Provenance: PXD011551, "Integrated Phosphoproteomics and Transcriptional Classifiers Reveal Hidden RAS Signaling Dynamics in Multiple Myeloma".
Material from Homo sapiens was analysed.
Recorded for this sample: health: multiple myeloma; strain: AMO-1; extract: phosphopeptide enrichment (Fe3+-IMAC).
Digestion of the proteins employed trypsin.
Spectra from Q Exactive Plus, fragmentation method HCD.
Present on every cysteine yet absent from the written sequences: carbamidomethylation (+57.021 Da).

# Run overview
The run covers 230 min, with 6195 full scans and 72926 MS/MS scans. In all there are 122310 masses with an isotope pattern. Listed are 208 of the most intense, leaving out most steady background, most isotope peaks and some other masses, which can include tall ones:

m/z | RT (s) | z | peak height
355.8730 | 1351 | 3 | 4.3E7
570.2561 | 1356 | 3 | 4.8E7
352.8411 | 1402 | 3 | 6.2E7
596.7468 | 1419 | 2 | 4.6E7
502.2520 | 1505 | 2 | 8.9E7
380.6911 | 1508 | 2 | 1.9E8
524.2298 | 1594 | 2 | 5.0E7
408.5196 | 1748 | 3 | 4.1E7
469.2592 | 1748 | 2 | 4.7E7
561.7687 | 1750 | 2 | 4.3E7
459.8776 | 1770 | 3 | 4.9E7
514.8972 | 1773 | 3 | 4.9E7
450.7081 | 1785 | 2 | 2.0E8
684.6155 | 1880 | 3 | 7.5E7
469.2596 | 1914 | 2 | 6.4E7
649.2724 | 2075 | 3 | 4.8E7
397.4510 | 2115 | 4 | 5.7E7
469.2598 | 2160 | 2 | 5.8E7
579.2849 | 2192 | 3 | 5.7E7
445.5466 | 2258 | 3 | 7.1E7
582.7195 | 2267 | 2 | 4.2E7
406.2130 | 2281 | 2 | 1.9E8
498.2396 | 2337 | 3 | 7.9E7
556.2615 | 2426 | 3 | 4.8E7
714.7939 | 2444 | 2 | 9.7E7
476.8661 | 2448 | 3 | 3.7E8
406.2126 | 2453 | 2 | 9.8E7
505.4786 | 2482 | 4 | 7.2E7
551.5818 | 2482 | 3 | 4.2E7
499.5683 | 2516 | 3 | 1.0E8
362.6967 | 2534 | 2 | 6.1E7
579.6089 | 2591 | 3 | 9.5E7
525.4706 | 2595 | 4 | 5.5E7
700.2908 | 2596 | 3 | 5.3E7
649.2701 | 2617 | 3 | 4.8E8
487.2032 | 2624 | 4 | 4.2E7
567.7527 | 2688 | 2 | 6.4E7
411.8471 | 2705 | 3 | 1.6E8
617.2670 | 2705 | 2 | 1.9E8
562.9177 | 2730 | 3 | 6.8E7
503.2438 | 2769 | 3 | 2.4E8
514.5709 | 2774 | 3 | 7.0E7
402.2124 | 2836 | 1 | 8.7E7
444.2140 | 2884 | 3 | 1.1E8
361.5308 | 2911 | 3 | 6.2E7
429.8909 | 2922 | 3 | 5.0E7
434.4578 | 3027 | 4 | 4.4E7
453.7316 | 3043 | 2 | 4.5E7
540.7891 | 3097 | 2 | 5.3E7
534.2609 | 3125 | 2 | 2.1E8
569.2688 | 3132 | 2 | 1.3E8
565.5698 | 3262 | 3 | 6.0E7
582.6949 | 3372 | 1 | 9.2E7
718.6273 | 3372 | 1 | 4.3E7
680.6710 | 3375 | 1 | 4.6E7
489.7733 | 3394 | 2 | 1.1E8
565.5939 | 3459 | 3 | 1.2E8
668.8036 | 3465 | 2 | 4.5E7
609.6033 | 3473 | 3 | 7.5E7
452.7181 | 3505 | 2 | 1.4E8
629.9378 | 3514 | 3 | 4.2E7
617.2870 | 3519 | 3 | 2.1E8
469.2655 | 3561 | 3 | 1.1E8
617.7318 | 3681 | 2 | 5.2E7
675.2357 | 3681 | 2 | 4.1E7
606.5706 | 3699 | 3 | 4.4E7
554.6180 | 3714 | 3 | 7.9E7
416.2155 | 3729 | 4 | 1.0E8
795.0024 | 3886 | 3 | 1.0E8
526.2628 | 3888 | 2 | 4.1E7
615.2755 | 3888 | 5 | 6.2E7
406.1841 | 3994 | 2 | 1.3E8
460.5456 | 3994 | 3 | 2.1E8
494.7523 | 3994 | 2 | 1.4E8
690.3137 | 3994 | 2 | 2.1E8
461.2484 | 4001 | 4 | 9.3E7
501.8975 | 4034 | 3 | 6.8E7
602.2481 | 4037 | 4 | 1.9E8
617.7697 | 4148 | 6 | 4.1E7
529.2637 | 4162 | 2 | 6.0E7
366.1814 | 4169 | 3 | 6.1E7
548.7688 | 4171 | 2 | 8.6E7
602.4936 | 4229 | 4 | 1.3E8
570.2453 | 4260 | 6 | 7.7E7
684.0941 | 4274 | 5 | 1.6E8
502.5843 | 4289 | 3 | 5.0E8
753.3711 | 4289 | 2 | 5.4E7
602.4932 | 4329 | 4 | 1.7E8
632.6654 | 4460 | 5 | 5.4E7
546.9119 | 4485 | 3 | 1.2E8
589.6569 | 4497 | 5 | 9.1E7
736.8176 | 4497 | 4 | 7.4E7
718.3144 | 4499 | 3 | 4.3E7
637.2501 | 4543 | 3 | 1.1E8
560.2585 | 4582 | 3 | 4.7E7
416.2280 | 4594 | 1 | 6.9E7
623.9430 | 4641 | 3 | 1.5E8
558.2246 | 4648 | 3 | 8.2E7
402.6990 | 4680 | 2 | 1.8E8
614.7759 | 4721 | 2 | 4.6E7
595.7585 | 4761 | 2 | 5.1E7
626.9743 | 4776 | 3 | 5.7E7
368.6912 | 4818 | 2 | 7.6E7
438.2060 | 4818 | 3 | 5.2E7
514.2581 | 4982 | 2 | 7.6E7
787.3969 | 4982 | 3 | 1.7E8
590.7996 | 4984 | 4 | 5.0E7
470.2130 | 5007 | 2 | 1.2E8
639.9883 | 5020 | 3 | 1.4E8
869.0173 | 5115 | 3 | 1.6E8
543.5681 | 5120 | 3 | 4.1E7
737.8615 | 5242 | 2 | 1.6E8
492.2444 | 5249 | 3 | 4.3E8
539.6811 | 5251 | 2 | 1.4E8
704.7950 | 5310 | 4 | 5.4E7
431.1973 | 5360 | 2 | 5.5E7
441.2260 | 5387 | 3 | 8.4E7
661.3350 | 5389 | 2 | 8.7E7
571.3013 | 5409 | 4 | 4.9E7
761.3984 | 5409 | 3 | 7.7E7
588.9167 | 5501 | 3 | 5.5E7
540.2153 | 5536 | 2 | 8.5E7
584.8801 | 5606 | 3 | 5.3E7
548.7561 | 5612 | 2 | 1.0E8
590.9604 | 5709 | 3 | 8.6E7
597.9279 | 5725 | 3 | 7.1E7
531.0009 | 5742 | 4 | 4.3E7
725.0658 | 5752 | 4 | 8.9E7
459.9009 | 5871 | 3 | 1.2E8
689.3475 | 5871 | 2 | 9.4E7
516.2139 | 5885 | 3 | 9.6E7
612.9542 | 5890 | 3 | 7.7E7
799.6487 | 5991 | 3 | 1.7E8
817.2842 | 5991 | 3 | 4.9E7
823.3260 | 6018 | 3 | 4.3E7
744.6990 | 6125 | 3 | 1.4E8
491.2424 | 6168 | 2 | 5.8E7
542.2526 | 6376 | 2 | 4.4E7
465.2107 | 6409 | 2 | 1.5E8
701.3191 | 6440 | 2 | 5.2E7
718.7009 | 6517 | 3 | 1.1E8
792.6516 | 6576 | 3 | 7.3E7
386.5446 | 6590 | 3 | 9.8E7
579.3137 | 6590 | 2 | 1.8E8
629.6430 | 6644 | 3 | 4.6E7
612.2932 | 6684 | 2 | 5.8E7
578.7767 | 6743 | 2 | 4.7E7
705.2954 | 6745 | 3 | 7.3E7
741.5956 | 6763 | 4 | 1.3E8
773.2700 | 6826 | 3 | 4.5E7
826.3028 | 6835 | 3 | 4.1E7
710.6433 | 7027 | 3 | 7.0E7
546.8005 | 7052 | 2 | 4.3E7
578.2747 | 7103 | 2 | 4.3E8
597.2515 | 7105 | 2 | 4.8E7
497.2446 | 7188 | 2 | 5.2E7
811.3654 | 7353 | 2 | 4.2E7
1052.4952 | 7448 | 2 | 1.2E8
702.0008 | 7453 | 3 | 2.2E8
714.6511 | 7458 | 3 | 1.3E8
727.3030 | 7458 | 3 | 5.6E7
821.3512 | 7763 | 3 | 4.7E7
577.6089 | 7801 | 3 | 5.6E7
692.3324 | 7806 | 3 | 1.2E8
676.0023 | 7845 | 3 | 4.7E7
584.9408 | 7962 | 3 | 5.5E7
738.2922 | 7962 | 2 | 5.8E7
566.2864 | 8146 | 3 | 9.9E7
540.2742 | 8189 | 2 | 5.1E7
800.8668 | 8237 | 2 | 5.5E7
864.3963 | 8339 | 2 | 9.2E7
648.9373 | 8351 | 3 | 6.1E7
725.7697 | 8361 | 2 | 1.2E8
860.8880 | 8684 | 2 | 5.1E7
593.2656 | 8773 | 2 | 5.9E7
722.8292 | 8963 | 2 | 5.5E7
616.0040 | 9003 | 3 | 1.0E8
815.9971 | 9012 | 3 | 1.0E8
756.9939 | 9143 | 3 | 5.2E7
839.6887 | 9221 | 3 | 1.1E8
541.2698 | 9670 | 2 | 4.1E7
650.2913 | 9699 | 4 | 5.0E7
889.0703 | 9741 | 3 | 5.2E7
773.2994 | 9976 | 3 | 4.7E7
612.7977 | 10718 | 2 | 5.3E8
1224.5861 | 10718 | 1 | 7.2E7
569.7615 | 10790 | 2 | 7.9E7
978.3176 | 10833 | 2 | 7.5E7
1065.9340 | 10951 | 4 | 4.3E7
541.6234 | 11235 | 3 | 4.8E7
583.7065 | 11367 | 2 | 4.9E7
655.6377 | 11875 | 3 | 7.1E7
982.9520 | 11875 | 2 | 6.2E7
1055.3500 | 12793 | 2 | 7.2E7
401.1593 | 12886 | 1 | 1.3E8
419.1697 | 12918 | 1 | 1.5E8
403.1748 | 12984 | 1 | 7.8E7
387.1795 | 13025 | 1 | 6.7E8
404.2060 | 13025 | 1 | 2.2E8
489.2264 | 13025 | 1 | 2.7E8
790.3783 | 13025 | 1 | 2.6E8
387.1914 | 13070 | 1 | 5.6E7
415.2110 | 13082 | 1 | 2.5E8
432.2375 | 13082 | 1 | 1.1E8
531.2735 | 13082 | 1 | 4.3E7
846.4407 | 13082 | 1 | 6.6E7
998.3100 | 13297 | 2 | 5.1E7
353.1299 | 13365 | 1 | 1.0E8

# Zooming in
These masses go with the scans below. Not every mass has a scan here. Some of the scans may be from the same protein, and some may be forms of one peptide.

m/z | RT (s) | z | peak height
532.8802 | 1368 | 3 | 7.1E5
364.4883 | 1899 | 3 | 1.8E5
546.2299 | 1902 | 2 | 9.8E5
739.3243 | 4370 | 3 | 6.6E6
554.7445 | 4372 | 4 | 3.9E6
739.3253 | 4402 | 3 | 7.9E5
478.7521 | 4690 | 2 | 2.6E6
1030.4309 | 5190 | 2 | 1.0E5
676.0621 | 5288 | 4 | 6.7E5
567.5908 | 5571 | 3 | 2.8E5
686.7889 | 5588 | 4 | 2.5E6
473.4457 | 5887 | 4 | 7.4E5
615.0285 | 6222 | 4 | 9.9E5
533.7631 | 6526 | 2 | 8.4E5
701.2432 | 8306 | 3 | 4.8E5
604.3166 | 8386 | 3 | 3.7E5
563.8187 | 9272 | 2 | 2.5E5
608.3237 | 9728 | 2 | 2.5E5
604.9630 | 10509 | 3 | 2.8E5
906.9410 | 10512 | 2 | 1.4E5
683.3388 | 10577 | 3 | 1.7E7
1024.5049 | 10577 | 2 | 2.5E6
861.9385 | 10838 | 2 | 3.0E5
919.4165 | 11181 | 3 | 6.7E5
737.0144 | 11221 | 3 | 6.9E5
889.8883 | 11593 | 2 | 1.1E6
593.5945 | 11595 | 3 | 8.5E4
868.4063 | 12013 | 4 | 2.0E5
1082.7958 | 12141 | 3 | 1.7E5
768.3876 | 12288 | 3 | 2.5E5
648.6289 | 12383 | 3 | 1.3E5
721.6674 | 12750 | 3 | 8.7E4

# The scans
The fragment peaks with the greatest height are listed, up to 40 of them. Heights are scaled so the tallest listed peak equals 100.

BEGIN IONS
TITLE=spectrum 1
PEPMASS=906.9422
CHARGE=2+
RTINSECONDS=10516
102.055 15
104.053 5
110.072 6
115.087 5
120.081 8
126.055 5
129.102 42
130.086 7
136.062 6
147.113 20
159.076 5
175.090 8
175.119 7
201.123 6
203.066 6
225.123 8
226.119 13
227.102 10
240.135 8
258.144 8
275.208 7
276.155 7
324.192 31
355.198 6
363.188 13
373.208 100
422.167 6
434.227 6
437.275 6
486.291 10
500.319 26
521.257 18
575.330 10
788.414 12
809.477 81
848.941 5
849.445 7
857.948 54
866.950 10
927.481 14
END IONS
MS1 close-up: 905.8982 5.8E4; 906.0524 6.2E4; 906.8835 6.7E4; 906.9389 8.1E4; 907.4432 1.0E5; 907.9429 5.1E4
Ion assignments: 147.113 y(1)+ +K; 276.155 y(2)+ +E; 363.188 y(3)+ +S; 434.227 y(4)+ +A; 521.257 y(5)+ +S; 788.414 y(8)+ +PAV; 201.123 b(2)+ +LS; 575.330 b(5)+ +AFR; 129.102 y(1)-H2O+; 130.086 y(1)-NH3+; 258.144 y(2)-H2O+; 927.481 b(8)-H3PO4+; 857.948 prec-H3PO4++; 355.198 int PAVS; 102.055 imm(E); 120.081 imm(F)
Peptide matches:
  LSAFRPWS(+79.97)PAVSASEK - 0.99
Source protein: Ski oncogene (SKI, P12755)

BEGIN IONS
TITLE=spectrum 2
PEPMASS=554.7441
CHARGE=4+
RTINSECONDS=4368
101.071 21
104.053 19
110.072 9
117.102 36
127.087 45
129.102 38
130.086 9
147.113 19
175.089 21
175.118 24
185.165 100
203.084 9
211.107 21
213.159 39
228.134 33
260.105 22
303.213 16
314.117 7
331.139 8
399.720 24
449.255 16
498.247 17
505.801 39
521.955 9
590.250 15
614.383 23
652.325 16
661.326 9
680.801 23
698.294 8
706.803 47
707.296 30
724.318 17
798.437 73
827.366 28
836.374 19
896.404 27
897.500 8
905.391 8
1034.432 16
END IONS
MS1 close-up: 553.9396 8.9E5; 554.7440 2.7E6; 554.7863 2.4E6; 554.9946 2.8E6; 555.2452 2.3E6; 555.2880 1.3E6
Ion assignments: 175.118 y(1)+ +R; 303.213 y(2)+ +K; 661.326 y(5)+ +DNE; 905.391 y(7)+ +ED; 1034.432 y(8)+ +E; 228.134 b(2)+ +VQ; 680.801 y(11)-H3PO4++; 724.318 y(12)-H3PO4++; 211.107 b(2)-NH3+; 101.071 imm(Q); 104.053 imm(M)
Peptide matches:
  VQAMQISS(+79.97)EKEEDDNEKR - 0.85
  VQAMQIS(+79.97)SEKEEDDNEKR - 0.05
The site of the modification is ambiguous.
Source protein: Protein CDV3 homolog (CDV3, Q9UKY7)

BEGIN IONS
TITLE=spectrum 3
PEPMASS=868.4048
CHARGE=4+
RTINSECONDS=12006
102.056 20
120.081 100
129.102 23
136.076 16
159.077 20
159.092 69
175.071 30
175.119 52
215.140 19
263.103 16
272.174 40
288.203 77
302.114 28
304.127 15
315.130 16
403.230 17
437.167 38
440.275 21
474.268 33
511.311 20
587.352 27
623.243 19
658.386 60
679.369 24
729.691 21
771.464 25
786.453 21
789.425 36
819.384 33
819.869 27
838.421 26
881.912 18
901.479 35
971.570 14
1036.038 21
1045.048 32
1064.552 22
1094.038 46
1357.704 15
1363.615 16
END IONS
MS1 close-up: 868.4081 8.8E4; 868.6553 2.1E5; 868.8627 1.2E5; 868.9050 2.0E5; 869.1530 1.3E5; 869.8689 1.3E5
Ion assignments: 175.119 y(1)+ +R; 440.275 y(3)+ +HK; 511.311 y(4)+ +A; 658.386 y(5)+ +F; 771.464 y(6)+ +L; 971.570 y(8)+ +SL; 1357.704 y(12)+; 679.369 y(12)++; 881.912 y(15)++ +HTS(+79.97); 1094.038 y(19)++; 729.691 y(19)+++; 175.071 b(2)+ +SS; 437.167 b(4)+ +FD; 623.243 b(5)+ +W; 1045.048 y(19)-H3PO4++; 304.127 b(3)-H2O+; 819.384 b(7)-H2O+; 159.077 int TG; 215.140 int LT; 263.103 int FD; 302.114 int DW; 120.081 imm(F); 159.092 imm(W)
Peptide matches:
  SSFDWLTGSSTDPLVDHTS(+79.97)PSSDSLLFAHKR - 0.80
  SSFDWLTGSSTDPLVDHT(+79.97)SPSSDSLLFAHKR - 0.10
The site of the modification is ambiguous.
Source protein: DNA-dependent protein kinase catalytic subunit (PRKDC, P78527)

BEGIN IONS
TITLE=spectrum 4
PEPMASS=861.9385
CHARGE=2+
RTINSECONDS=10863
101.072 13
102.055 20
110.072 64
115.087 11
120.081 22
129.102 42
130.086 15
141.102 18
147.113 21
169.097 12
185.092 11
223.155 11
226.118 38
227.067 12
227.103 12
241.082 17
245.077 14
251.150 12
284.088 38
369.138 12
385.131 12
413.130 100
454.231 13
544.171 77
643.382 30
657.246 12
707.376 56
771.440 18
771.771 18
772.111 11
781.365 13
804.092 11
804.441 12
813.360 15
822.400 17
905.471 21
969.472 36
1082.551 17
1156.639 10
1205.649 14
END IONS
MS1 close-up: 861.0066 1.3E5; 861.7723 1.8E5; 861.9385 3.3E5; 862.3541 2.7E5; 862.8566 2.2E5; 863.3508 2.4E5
Ion assignments: nothing assigned
Peptide matches: unassigned

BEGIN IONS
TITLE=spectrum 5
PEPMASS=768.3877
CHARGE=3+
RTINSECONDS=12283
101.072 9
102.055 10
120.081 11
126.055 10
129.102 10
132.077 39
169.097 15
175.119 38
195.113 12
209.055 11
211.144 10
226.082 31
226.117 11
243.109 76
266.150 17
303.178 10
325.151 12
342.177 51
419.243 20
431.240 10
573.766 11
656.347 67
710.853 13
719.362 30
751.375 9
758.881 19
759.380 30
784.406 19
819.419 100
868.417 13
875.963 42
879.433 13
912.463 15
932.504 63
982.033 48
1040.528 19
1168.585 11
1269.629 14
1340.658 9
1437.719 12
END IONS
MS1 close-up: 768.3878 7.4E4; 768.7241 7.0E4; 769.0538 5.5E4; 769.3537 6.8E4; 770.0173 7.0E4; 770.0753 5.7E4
Ion assignments: 175.119 y(1)+ +R; 419.243 y(3)+ +LM; 573.766 y(9)++; 243.109 b(2)+ +NQ; 342.177 b(3)+ +V; 819.419 y(14)-H3PO4++; 875.963 y(15)-H3PO4++; 932.504 y(16)-H3PO4++; 982.033 y(17)-H3PO4++; 226.082 b(2)-NH3+; 325.151 b(3)-NH3+; 211.144 int IP; 101.072 imm(Q); 102.055 imm(E)
Peptide matches:
  NQVIIPLVLS(+79.97)PDRDEDLMR - 0.90
Source protein: Mediator of RNA polymerase II transcription subunit 8 (MED8, Q96G25)

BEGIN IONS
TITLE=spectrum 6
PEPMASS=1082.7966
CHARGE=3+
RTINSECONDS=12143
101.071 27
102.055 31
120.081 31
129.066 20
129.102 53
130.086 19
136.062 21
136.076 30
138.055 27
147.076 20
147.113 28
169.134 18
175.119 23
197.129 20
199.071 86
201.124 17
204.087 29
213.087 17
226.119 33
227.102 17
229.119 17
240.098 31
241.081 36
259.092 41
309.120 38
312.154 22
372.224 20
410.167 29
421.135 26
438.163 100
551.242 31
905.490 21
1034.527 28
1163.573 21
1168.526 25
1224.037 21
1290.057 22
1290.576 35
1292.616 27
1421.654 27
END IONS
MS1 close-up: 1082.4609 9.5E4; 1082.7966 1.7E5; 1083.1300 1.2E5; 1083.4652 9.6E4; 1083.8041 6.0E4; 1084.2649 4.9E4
Ion assignments: 147.113 y(1)+ +K; 905.490 y(8)+; 1034.527 y(9)+ +E; 1163.573 y(10)+ +E; 1292.616 y(11)+ +E; 1421.654 y(12)+ +E; 1168.526 y(20)++; 1290.057 y(22)++ +DQ; 129.102 y(1)-H2O+; 130.086 y(1)-NH3+; 1224.037 y(21)-NH3++; 240.098 b(2)-H2O+; 241.081 b(2)-NH3+; 102.055 a(1)+; 101.071 imm(Q)
Peptide matches:
  EQS(+79.97)ELDQDLDDVEEVEEEETGEETKLK selected as M+1 - 0.90
Source protein: Nucleosome assembly protein 1-like 1 (NAP1L1, P55209)

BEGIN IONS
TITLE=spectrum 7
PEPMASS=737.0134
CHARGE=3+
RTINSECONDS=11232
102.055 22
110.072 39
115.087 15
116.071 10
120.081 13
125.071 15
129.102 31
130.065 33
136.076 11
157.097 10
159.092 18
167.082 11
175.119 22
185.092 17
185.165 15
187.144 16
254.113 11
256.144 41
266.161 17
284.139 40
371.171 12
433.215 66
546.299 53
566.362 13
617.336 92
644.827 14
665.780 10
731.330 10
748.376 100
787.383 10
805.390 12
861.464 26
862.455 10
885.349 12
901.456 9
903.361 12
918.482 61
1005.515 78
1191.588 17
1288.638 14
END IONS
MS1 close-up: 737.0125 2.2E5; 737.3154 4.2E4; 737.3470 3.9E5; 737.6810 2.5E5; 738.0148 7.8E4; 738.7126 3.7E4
Ion assignments: 175.119 y(1)+ +R; 433.215 y(4)+ +GNS; 546.299 y(5)+ +L; 617.336 y(6)+ +A; 748.376 y(7)+ +M; 861.464 y(8)+ +L; 918.482 y(9)+ +G; 1005.515 y(10)+ +S; 1191.588 y(11)+ +W; 1288.638 y(12)+ +P; 644.827 y(12)++; 266.161 b(2)+ +HK; 731.330 b(13)++; 901.456 y(9)-NH3+; 125.071 b(2)-NH3++; 665.780 b(12)-H2O++; 256.144 int PW-CO; 284.139 int PW; 371.171 int PWS; 110.072 imm(H); 159.092 imm(W)
Peptide matches:
  HKSSLNSS(+79.97)PWSGLMALGNSR - 0.35
  HKS(+79.97)SLNSSPWSGLMALGNSR - 0.30
  HKSS(+79.97)LNSSPWSGLMALGNSR - 0.25
  HKSSLNS(+79.97)SPWSGLMALGNSR - 0.10
The site of the modification is ambiguous.
Source protein: Dolichyl-diphosphooligosaccharide--protein glycosyltransferase subunit STT3B (STT3B, Q8TCJ2)

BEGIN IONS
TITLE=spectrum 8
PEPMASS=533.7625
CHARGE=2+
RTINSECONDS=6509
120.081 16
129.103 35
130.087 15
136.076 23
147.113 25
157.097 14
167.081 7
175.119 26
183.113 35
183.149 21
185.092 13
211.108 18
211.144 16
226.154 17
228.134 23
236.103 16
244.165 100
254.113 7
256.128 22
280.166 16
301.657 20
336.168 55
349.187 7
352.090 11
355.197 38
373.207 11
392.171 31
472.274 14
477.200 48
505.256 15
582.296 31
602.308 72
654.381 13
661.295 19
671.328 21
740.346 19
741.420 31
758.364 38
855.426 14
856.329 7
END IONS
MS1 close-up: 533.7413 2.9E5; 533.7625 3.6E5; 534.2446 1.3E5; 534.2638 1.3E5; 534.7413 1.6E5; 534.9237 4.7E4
Ion assignments: 147.113 y(1)+ +K; 244.165 y(2)+ +P; 373.207 y(3)+ +E; 472.274 y(4)+ +V; 228.134 b(2)+ +LN; 129.103 y(1)-H2O+; 130.087 y(1)-NH3+; 226.154 y(2)-H2O+; 355.197 y(3)-H2O+; 654.381 y(6)-H3PO4+; 741.420 y(7)-H3PO4+; 211.108 b(2)-NH3+
Peptide matches:
  LNSS(+79.97)IVEPK - 0.80
  LNS(+79.97)SIVEPK - 0.15
The site of the modification is ambiguous.
Source protein: Nuclear factor NF-kappa-B p100 subunit (NFKB2, Q00653)

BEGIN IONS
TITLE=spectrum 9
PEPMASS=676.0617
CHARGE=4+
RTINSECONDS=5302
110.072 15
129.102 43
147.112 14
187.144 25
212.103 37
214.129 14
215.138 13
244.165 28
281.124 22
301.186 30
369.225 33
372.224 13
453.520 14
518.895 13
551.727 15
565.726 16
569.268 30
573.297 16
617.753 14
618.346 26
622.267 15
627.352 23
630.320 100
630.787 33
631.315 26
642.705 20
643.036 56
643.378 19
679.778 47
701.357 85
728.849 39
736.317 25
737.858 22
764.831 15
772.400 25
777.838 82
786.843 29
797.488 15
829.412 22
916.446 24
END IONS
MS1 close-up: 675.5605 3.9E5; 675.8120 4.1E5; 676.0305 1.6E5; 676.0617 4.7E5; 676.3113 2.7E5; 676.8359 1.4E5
Ion assignments: 147.112 y(1)+ +K; 244.165 y(2)+ +P; 301.186 y(3)+ +G; 372.224 y(4)+ +A; 573.297 y(6)+ +NS; 630.320 y(7)+ +G; 701.357 y(8)+ +A; 772.400 y(9)+ +A; 829.412 y(10)+ +G; 916.446 y(11)+ +S; 728.849 y(16)++; 565.726 b(10)++; 622.267 b(11)++ +L; 679.778 b(12)++ +D; 453.520 b(12)+++; 736.317 b(13)++ +I; 786.843 b(14)++ +T; 129.102 y(1)-H2O+; 630.787 b(12)-H3PO4++; 737.858 b(14)-H3PO4++; 777.838 b(14)-H2O++; 187.144 int IT-CO; 212.103 int PN; 215.138 int IT; 110.072 imm(H)
Peptide matches:
  SRSHTS(+79.97)EGAHLDITPNSGAAGNSAGPK selected as M+2 - 0.55
  SRS(+79.97)HTSEGAHLDITPNSGAAGNSAGPK selected as M+2 - 0.20
  S(+79.97)RSHTSEGAHLDITPNSGAAGNSAGPK selected as M+2 - 0.10
  SRSHT(+79.97)SEGAHLDITPNSGAAGNSAGPK selected as M+2 - 0.10
The site of the modification is ambiguous.
Source protein: Protein NDRG1 (NDRG1, Q92597)

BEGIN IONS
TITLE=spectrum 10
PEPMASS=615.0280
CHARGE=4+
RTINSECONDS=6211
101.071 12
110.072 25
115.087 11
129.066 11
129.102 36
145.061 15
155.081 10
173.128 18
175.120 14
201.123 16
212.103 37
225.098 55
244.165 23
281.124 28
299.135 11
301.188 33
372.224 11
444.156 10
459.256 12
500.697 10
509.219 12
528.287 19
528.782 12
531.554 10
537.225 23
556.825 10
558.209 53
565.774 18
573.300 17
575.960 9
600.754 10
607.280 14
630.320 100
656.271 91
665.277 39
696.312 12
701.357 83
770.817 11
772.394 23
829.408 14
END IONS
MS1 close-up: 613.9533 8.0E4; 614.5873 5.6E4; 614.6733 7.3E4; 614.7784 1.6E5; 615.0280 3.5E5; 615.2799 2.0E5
Ion assignments: 244.165 y(2)+ +PK; 301.188 y(3)+ +G; 372.224 y(4)+ +A; 459.256 y(5)+ +S; 573.300 y(6)+ +N; 630.320 y(7)+ +G; 701.357 y(8)+ +A; 772.394 y(9)+ +A; 829.408 y(10)+ +G; 225.098 b(2)+ +SH; 444.156 b(8)++; 500.697 b(9)++ +L; 558.209 b(10)++ +D; 665.277 b(12)++ +IT; 770.817 b(14)++ +PN; 129.102 y(1)-H2O+; 509.219 b(10)-H3PO4++; 656.271 b(12)-H2O++; 101.071 int GA-CO; 129.066 int GA; 145.061 int SG; 155.081 int GP; 212.103 int PN; 281.124 int PNS-H2O; 299.135 int PNS; 110.072 imm(H)
Peptide matches:
  SHTS(+79.97)EGAHLDITPNSGAAGNSAGPK selected as M+1 - 0.65
  SHT(+79.97)SEGAHLDITPNSGAAGNSAGPK selected as M+1 - 0.30
The site of the modification is ambiguous.
Source protein: Protein NDRG1 (NDRG1, Q92597)

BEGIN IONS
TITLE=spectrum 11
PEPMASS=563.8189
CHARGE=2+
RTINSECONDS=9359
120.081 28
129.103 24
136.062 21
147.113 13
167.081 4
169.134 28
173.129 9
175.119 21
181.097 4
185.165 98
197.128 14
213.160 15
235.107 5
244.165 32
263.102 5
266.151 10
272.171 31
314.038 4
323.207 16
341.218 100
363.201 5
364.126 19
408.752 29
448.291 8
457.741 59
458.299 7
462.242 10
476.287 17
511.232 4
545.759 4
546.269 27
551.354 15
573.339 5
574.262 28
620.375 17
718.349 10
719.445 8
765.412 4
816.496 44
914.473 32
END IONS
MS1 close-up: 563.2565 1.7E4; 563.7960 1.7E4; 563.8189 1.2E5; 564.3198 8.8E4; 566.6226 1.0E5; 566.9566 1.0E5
Ion assignments: 147.113 y(1)+ +K; 244.165 y(2)+ +P; 341.218 y(3)+ +P; 551.354 y(5)+ +PL; 718.349 y(6)+ +S(+79.97); 914.473 y(8)+ +PV; 457.741 y(8)++; 213.160 b(2)+ +LV; 129.103 y(1)-H2O+; 323.207 y(3)-H2O+; 620.375 y(6)-H3PO4+; 719.445 y(7)-H3PO4+; 816.496 y(8)-H3PO4+; 408.752 y(8)-H3PO4++; 185.165 a(2)+; 169.134 int VP-CO; 197.128 int VP; 364.126 int PVS(+79.97); 574.262 int PVS(+79.97)PL
Peptide matches:
  LVPVS(+79.97)PLPPK - 0.99
Source protein: Adenylyltransferase and sulfurtransferase MOCS3 (MOCS3, O95396)

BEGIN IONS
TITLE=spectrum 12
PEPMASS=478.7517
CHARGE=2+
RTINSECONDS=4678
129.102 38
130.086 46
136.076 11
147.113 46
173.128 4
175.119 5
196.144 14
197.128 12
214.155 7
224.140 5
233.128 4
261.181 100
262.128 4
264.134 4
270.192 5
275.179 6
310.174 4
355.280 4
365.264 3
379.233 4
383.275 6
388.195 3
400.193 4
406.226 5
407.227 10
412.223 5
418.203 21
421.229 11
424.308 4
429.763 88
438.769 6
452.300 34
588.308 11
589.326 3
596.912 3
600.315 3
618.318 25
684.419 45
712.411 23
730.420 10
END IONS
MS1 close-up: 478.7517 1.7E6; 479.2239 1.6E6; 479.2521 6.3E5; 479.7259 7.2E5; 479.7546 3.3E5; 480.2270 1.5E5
Ion assignments: 147.113 y(1)+ +K; 310.174 y(2)+ +Y; 407.227 y(3)+ +P; 270.192 b(2)+ +RL; 383.275 b(3)+ +I; 129.102 y(1)-H2O+; 130.086 y(1)-NH3+; 589.326 y(5)-H3PO4+; 365.264 b(3)-H2O+; 452.300 b(4)-H3PO4+; 275.179 b(5)-H3PO4++; 712.411 b(6)-H3PO4+; 355.280 a(3)+; 429.763 prec-H3PO4++; 136.076 imm(Y)
Peptide matches:
  RLIS(+79.97)PYK - 0.85
Source protein: Histone acetyltransferase type B catalytic subunit (HAT1, O14929)

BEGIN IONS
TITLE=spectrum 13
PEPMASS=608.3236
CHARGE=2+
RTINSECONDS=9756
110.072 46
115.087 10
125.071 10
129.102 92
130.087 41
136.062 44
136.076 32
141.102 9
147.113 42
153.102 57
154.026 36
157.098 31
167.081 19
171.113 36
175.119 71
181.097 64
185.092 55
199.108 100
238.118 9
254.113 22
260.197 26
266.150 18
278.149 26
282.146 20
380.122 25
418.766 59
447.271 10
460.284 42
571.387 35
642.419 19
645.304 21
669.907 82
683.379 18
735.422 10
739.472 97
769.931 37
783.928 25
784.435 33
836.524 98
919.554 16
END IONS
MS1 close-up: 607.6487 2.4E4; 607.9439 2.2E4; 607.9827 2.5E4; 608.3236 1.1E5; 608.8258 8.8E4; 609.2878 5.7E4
Ion assignments: 147.113 y(1)+ +K; 260.197 y(2)+ +L; 571.387 y(5)+ +PTL; 642.419 y(6)+ +A; 739.472 y(7)+ +P; 836.524 y(8)+ +P; 418.766 y(8)++; 199.108 b(2)+ +TP; 380.122 b(3)+ +T(+79.97); 129.102 y(1)-H2O+; 130.087 y(1)-NH3+; 919.554 y(9)-H3PO4+; 460.284 y(9)-H3PO4++; 181.097 b(2)-H2O+; 282.146 b(3)-H3PO4+; 171.113 a(2)+; 266.150 int PPA
Peptide matches:
  TPT(+79.97)PPAPTLLK - 0.98
Source protein: Nuclear receptor coactivator 6 (NCOA6, Q14686)

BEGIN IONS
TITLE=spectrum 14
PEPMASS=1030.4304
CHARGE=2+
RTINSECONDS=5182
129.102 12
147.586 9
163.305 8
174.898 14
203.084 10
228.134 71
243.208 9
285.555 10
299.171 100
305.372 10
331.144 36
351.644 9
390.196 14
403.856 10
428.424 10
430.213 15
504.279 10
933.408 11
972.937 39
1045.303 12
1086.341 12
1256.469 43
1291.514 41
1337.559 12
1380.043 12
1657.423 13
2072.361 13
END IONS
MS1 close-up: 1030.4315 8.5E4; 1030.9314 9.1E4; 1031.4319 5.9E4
Ion assignments: 390.196 y(3)+ +NEK; 228.134 b(2)+ +VQ; 299.171 b(3)+ +A; 430.213 b(4)+ +M; 129.102 y(1)-H2O+; 1291.514 y(11)-H3PO4+; 203.084 int AM; 331.144 int QAM
Peptide matches:
  VQAMQISS(+79.97)EKEEDDNEK - 0.70
  VQAMQIS(+79.97)SEKEEDDNEK - 0.20
The site of the modification is ambiguous.
Source protein: Protein CDV3 homolog (CDV3, Q9UKY7)

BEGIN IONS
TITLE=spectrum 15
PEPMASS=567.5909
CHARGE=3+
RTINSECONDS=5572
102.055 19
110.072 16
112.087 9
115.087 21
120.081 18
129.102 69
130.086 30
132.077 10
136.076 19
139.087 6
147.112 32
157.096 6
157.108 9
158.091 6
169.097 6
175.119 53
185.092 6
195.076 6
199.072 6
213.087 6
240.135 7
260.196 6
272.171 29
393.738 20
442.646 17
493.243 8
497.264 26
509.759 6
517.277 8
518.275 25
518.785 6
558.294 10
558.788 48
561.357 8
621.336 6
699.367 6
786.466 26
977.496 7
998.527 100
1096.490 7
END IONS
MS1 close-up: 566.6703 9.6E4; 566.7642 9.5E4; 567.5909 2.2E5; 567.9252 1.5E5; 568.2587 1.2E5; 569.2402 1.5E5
Ion assignments: 147.112 y(1)+ +K; 260.196 y(2)+ +L; 561.357 y(5)+ +TSI; 786.466 y(7)+ +PQ; 393.738 y(7)++; 129.102 y(1)-H2O+; 130.086 y(1)-NH3+; 621.336 y(11)-H3PO4++; 102.055 imm(E)
Peptide matches:
  NCSEEKS(+79.97)PQTSILK - 0.85
Source protein: RING finger protein 214 (RNF214, Q8ND24)

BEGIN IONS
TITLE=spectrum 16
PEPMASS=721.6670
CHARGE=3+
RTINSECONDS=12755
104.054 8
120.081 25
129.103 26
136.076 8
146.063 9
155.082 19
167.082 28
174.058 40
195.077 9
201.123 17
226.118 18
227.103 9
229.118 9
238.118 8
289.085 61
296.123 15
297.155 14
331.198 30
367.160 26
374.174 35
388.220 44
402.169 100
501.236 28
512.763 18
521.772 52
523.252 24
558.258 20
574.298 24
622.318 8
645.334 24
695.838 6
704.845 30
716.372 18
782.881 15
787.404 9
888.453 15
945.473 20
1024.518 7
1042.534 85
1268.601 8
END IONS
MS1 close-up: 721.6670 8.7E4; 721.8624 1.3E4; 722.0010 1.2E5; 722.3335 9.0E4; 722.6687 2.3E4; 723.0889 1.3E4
Ion assignments: 331.198 y(3)+ +PSK; 388.220 y(4)+ +G; 574.298 y(5)+ +W; 645.334 y(6)+ +A; 716.372 y(7)+ +A; 787.404 y(8)+ +A; 888.453 y(9)+ +T; 945.473 y(10)+ +G; 1042.534 y(11)+ +P; 521.772 y(11)++; 174.058 b(1)+ +(+42.01)-M; 289.085 b(2)+ +D; 402.169 b(3)+ +L; 501.236 b(4)+ +V; 558.258 b(5)+ +G; 129.103 y(1)-H2O+; 1024.518 y(11)-H2O+; 512.763 y(11)-H2O++; 704.845 y(15)-H3PO4++; 782.881 y(17)-H3PO4++; 146.063 a(1)+; 374.174 a(3)+; 155.082 int PG; 201.123 int DL-CO; 227.103 int PE; 229.118 int DL; 104.054 imm(M)
Peptide matches:
  (+42.01)-MDLVGVAS(+79.97)PEPGTAAAWGPSK - 0.99
Source protein: Serine/threonine-protein kinase RIO3 (RIOK3, O14730)

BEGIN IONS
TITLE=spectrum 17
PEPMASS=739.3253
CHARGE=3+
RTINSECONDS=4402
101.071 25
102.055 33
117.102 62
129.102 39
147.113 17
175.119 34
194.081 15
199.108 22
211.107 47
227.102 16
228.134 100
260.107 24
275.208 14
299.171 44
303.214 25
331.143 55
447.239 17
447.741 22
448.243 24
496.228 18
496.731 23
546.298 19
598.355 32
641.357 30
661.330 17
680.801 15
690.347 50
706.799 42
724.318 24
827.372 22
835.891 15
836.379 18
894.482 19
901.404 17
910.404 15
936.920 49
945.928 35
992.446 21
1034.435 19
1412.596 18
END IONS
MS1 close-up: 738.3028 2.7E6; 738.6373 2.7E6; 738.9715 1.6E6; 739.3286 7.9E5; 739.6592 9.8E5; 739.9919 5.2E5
The same neutral mass as scan 2, in a different charge state. The peaks in common include that scan's b(2)+, y(1)+, y(2)+, y(5)+ and y(8)+.
Ion assignments: 175.119 y(1)+ +R; 303.214 y(2)+ +K; 546.298 y(4)+ +NE; 661.330 y(5)+ +D; 1034.435 y(8)+ +EED; 228.134 b(2)+ +VQ; 299.171 b(3)+ +A; 680.801 y(11)-H3PO4++; 724.318 y(12)-H3PO4++; 910.404 y(15)-H3PO4++; 945.928 y(16)-H3PO4++; 211.107 b(2)-NH3+; 331.143 int QAM; 101.071 imm(Q); 102.055 imm(E)
Peptide matches:
  VQAMQISS(+79.97)EKEEDDNEKR - 0.95
Source protein: Protein CDV3 homolog (CDV3, Q9UKY7)

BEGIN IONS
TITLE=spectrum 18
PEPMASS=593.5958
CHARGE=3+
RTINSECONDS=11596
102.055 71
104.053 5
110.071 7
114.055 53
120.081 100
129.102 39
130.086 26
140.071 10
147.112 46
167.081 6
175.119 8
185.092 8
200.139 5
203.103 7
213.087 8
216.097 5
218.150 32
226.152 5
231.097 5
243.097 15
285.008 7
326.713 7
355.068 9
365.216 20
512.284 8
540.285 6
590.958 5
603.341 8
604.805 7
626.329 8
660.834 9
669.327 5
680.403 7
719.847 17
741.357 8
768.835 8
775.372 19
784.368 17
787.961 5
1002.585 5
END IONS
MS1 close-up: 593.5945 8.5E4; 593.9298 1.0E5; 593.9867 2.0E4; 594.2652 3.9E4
Ion assignments: 147.112 y(1)+ +K; 218.150 y(2)+ +A; 365.216 y(3)+ +F; 512.284 y(4)+ +F; 626.329 y(5)+ +N; 741.357 y(6)+ +D; 768.835 y(12)++; 114.055 b(1)+ +(+42.01)-A; 243.097 b(2)+ +E; 129.102 y(1)-H2O+; 130.086 y(1)-NH3+; 200.139 y(2)-H2O+; 540.285 y(9)-H3PO4++; 604.805 y(10)-H3PO4++; 669.327 y(11)-H3PO4++; 719.847 y(12)-H3PO4++; 784.368 y(13)-H3PO4++; 203.103 int ET-CO; 213.087 int ET-H2O; 231.097 int ET; 102.055 imm(E); 120.081 imm(F)
Peptide matches:
  (+42.01)-AETEERS(+79.97)LDNFFAK - 0.99
Source protein: Protein CDV3 homolog (CDV3, Q9UKY7)

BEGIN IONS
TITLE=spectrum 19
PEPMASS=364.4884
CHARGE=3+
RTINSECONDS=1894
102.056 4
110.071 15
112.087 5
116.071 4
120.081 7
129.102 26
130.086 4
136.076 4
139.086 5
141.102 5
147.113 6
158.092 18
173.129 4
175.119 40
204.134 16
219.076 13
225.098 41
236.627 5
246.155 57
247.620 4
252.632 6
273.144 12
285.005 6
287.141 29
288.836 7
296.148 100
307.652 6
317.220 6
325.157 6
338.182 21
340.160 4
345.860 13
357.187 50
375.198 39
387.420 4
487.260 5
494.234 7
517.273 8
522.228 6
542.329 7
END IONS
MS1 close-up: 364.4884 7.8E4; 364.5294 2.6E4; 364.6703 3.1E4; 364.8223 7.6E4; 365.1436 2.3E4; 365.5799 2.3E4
Ion assignments: 175.119 y(1)+ +R; 246.155 y(2)+ +A; 375.198 y(3)+ +E; 236.627 y(4)++ +P; 225.098 b(2)+ +SH; 338.182 b(3)+ +L; 158.092 y(1)-NH3+; 357.187 y(3)-H2O+; 522.228 b(5)-H3PO4+; 102.056 imm(E); 110.071 imm(H); 112.087 imm(R-NH3)
Peptide matches:
  SHLDS(+79.97)PEAR - 0.99
Source protein: RNA-binding protein 42 (RBM42, Q9BTD8)

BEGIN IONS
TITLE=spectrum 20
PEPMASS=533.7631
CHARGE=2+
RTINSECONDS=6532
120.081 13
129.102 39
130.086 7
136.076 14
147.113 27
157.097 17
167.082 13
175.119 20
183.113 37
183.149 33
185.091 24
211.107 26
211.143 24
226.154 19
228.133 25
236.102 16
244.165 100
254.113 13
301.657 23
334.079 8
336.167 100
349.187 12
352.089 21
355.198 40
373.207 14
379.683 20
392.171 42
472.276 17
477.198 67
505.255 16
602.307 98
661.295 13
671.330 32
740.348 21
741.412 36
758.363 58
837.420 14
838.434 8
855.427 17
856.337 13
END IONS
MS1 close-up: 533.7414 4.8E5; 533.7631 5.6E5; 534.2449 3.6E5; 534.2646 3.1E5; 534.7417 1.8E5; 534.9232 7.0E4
Ion assignments: 147.113 y(1)+ +K; 244.165 y(2)+ +P; 373.207 y(3)+ +E; 472.276 y(4)+ +V; 228.133 b(2)+ +LN; 129.102 y(1)-H2O+; 130.086 y(1)-NH3+; 226.154 y(2)-H2O+; 355.198 y(3)-H2O+; 741.412 y(7)-H3PO4+; 211.107 b(2)-NH3+
Peptide matches:
  LNS(+79.97)SIVEPK - 0.60
  LNSS(+79.97)IVEPK - 0.40
The site of the modification is ambiguous.
Source protein: Nuclear factor NF-kappa-B p100 subunit (NFKB2, Q00653)

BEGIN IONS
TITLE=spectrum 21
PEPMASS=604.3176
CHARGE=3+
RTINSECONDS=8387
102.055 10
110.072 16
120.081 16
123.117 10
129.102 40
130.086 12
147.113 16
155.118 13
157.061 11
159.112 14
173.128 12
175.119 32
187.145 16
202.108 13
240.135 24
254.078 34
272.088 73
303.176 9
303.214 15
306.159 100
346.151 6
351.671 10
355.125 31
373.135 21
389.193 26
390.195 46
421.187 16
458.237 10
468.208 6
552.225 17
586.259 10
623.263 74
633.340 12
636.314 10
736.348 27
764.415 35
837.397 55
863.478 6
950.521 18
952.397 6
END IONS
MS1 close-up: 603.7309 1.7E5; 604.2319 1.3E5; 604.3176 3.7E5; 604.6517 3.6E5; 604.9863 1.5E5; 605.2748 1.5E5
Ion assignments: 147.113 y(1)+ +K; 764.415 y(7)+; 863.478 y(8)+ +V; 950.521 y(9)+ +S; 129.102 y(1)-H2O+; 130.086 y(1)-NH3+; 240.135 b(2)-NH3+; 120.081 b(2)-H2O++
Peptide matches:
  QKNS(+79.97)PLLSVSSQTITK - 0.70
  QKNSPLLS(+79.97)VSSQTITK - 0.20
The site of the modification is ambiguous.
Source protein: RING finger protein 214 (RNF214, Q8ND24)

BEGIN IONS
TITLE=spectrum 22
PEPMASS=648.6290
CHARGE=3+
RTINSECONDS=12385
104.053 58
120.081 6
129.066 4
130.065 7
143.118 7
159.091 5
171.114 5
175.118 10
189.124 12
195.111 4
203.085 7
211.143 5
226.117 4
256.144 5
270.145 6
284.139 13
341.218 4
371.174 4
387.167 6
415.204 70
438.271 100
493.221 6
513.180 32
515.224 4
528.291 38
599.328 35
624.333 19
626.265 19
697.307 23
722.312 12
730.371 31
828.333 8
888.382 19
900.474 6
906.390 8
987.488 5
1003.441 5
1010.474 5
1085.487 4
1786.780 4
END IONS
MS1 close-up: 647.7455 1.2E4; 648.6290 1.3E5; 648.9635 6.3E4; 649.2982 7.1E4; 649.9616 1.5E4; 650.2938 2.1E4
Ion assignments: 175.118 y(1)+ +R; 513.180 y(4)+ +GNS(+79.97); 626.265 y(5)+ +L; 697.307 y(6)+ +A; 828.333 y(7)+ +M; 1085.487 y(10)+ +SGL; 1003.441 b(10)+; 415.204 y(4)-H3PO4+; 528.291 y(5)-H3PO4+; 599.328 y(6)-H3PO4+; 730.371 y(7)-H3PO4+; 900.474 y(9)-H3PO4+; 987.488 y(10)-H3PO4+; 270.145 b(3)-H2O+; 143.118 int GL-CO; 171.114 int GL; 203.085 int MA; 256.144 int PW-CO; 284.139 int PW; 104.053 imm(M); 159.091 imm(W)
Peptide matches:
  SSLNSSPWSGLMALGNS(+79.97)R - 0.90
Source protein: Dolichyl-diphosphooligosaccharide--protein glycosyltransferase subunit STT3B (STT3B, Q8TCJ2)

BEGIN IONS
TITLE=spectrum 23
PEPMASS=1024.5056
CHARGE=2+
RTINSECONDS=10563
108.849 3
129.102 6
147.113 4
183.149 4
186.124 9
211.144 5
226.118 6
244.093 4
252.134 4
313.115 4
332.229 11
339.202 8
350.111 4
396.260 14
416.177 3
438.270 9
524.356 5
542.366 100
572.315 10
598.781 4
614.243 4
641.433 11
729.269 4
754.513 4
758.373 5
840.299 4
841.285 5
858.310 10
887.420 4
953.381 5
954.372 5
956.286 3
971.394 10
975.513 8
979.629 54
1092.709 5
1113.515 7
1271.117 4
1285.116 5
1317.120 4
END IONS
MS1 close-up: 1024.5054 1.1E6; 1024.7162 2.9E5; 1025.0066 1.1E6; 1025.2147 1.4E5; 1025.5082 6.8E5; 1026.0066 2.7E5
Ion assignments: 147.113 y(1)+ +K; 332.229 y(3)+ +GK; 542.366 y(5)+ +PI; 641.433 y(6)+ +V; 754.513 y(7)+ +L; 979.629 y(9)+ +PQ; 1092.709 y(10)+ +I; 416.177 b(4)+; 956.286 b(8)+; 129.102 y(1)-H2O+; 614.243 b(6)-H3PO4+; 729.269 b(7)-H3PO4+; 858.310 b(8)-H3PO4+; 971.394 b(9)-H3PO4+; 975.513 prec-H3PO4++; 183.149 int IP-CO; 186.124 int GK; 211.144 int IP; 226.118 int PQ; 244.093 int NE; 339.202 int IPQ; 396.260 int PIGK; 438.270 int PQLV
Peptide matches:
  ATNES(+79.97)EDEIPQLVPIGKK - 0.98
Source protein: Ribosomal L1 domain-containing protein 1 (RSL1D1, O76021)

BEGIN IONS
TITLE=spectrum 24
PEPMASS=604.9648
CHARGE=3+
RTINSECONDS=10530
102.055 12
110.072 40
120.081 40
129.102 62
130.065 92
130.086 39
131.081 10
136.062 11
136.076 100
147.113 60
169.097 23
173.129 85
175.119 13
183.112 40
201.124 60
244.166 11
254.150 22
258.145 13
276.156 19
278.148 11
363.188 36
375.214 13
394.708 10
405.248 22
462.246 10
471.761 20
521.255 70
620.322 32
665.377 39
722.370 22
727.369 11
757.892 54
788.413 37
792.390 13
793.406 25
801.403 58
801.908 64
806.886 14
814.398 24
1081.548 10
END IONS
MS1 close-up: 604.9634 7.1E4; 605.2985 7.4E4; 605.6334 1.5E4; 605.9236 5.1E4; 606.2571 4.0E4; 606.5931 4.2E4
Same neutral mass as scan 1, at another charge and at about the same time. The peaks in common include that scan's b(2)+, y(1)+, y(2)+, y(3)+, y(5)+ and y(8)+.
Ion assignments: 147.113 y(1)+ +K; 276.156 y(2)+ +E; 363.188 y(3)+ +S; 521.255 y(5)+ +SA; 620.322 y(6)+ +V; 788.413 y(8)+ +PA; 394.708 y(8)++; 806.886 y(14)++; 201.124 b(2)+ +LS; 129.102 y(1)-H2O+; 130.086 y(1)-NH3+; 258.145 y(2)-H2O+; 722.370 y(13)-H3PO4++; 757.892 y(14)-H3PO4++; 801.403 y(15)-H3PO4++; 183.112 b(2)-H2O+; 254.150 b(3)-H2O+; 173.129 a(2)+; 244.166 a(3)+; 169.097 int PA; 375.214 int AFR; 462.246 int SAFR; 102.055 imm(E); 120.081 imm(F); 801.908 y(15)-H3PO4++ isotope
Peptide matches:
  LSAFRPWS(+79.97)PAVSASEK - 0.90
Source protein: Ski oncogene (SKI, P12755)

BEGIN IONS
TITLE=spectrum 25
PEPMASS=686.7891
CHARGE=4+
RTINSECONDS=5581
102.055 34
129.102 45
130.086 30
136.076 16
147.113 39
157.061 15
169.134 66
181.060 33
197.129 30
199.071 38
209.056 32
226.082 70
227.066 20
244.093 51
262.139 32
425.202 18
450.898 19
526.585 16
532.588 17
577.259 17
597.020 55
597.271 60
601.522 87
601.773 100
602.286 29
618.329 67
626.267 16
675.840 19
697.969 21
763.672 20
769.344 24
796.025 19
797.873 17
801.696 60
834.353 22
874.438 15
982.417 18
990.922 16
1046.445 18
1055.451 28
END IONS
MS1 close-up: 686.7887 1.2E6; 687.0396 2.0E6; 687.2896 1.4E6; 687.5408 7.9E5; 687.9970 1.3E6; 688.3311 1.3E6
Ion assignments: 147.113 y(1)+ +K; 262.139 y(2)+ +D; 425.202 y(3)+ +Y; 618.329 y(10)++; 675.840 y(11)++ +D; 450.898 y(11)+++; 797.873 y(13)++ +ED; 834.353 y(21)+++; 244.093 b(2)+ +EN; 129.102 y(1)-H2O+; 130.086 y(1)-NH3+; 990.922 y(17)-H3PO4++; 1055.451 y(18)-H3PO4++; 226.082 b(2)-H2O+; 227.066 b(2)-NH3+; 102.055 a(1)+; 136.076 imm(Y)
Peptide matches:
  ENPPVEDS(+79.97)SDEDDKRNQGNLYDK - 0.50
  ENPPVEDSS(+79.97)DEDDKRNQGNLYDK - 0.40
The site of the modification is ambiguous.
Source protein: Dolichyl-diphosphooligosaccharide--protein glycosyltransferase subunit STT3B (STT3B, Q8TCJ2)

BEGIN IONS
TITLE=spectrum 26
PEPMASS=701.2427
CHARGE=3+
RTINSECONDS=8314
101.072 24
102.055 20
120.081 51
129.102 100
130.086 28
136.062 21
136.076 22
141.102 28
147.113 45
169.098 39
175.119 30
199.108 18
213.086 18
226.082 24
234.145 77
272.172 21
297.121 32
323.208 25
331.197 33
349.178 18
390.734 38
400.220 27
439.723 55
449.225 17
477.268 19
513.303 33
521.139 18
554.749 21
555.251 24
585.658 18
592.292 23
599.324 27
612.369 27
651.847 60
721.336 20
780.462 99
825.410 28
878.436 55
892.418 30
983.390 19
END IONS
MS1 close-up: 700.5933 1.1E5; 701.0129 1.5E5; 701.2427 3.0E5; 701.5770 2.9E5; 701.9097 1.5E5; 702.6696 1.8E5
Ion assignments: nothing assigned
Peptide matches: unidentified

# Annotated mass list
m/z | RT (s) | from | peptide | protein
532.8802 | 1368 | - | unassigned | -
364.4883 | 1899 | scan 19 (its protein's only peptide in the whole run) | SHLDS(+79.97)PEAR | RBM42 (rests on one peptide)
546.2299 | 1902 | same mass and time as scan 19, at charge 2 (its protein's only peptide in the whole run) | SHLDS(+79.97)PEAR | RBM42 (rests on one peptide)
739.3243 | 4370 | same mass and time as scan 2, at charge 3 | VQAMQISS(+79.97)EKEEDDNEKR (site uncertain) | CDV3
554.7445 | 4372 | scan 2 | VQAMQISS(+79.97)EKEEDDNEKR (site uncertain) | CDV3
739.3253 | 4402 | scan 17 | VQAMQISS(+79.97)EKEEDDNEKR | CDV3
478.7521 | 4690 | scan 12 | RLIS(+79.97)PYK | HAT1
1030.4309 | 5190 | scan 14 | VQAMQISS(+79.97)EKEEDDNEK (site uncertain) | CDV3
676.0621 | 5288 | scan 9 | SRSHTS(+79.97)EGAHLDITPNSGAAGNSAGPK selected as M+2 (site uncertain) | NDRG1
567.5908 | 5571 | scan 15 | NCSEEKS(+79.97)PQTSILK | RNF214
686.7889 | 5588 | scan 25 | ENPPVEDS(+79.97)SDEDDKRNQGNLYDK (site uncertain) | STT3B
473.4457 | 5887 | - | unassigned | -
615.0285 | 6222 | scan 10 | SHTS(+79.97)EGAHLDITPNSGAAGNSAGPK selected as M+1 (site uncertain) | NDRG1
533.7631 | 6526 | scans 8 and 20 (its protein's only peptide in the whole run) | LNSS(+79.97)IVEPK (site uncertain) | NFKB2 (rests on one peptide)
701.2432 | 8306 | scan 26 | unassigned | -
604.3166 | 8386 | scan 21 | QKNS(+79.97)PLLSVSSQTITK (site uncertain) | RNF214
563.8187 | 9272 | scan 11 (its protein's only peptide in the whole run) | LVPVS(+79.97)PLPPK | MOCS3 (rests on one peptide)
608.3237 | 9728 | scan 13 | TPT(+79.97)PPAPTLLK | NCOA6
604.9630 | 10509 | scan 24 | LSAFRPWS(+79.97)PAVSASEK | SKI
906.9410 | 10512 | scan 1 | LSAFRPWS(+79.97)PAVSASEK | SKI
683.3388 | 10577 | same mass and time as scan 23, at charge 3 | ATNES(+79.97)EDEIPQLVPIGKK | RSL1D1
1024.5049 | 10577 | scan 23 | ATNES(+79.97)EDEIPQLVPIGKK | RSL1D1
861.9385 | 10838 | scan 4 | unassigned | -
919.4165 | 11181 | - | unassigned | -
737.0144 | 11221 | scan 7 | HKSSLNSS(+79.97)PWSGLMALGNSR (site uncertain) | STT3B
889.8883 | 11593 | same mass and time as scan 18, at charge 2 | (+42.01)-AETEERS(+79.97)LDNFFAK | CDV3
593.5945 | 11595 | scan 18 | (+42.01)-AETEERS(+79.97)LDNFFAK | CDV3
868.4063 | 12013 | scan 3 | SSFDWLTGSSTDPLVDHTS(+79.97)PSSDSLLFAHKR (site uncertain) | PRKDC
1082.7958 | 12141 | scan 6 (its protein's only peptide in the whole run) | EQS(+79.97)ELDQDLDDVEEVEEEETGEETKLK selected as M+1 | NAP1L1 (rests on one peptide)
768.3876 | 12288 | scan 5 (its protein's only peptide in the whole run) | NQVIIPLVLS(+79.97)PDRDEDLMR | MED8 (rests on one peptide)
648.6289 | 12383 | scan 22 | SSLNSSPWSGLMALGNS(+79.97)R | STT3B
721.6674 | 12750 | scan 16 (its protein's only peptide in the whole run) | (+42.01)-MDLVGVAS(+79.97)PEPGTAAAWGPSK | RIOK3 (rests on one peptide)

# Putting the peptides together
- Scans 2, 14, 17 and 18: 3 peptides of Protein CDV3 homolog (CDV3, Q9UKY7). These scans cover residues 2-15 and 100-117 of its 258 residues.
- Scans 7, 22 and 25: 3 peptides of Dolichyl-diphosphooligosaccharide--protein glycosyltransferase subunit STT3B (STT3B, Q8TCJ2). These scans cover residues 11-30 and 491-513 of its 826 residues.
- Scans 9 and 10: 2 peptides of Protein NDRG1 (NDRG1, Q92597). These scans cover residues 362-388 of its 394 residues.
- Scans 15 and 21: 2 peptides of RING finger protein 214 (RNF214, Q8ND24). These scans cover residues 44-59 and 148-161 of its 703 residues.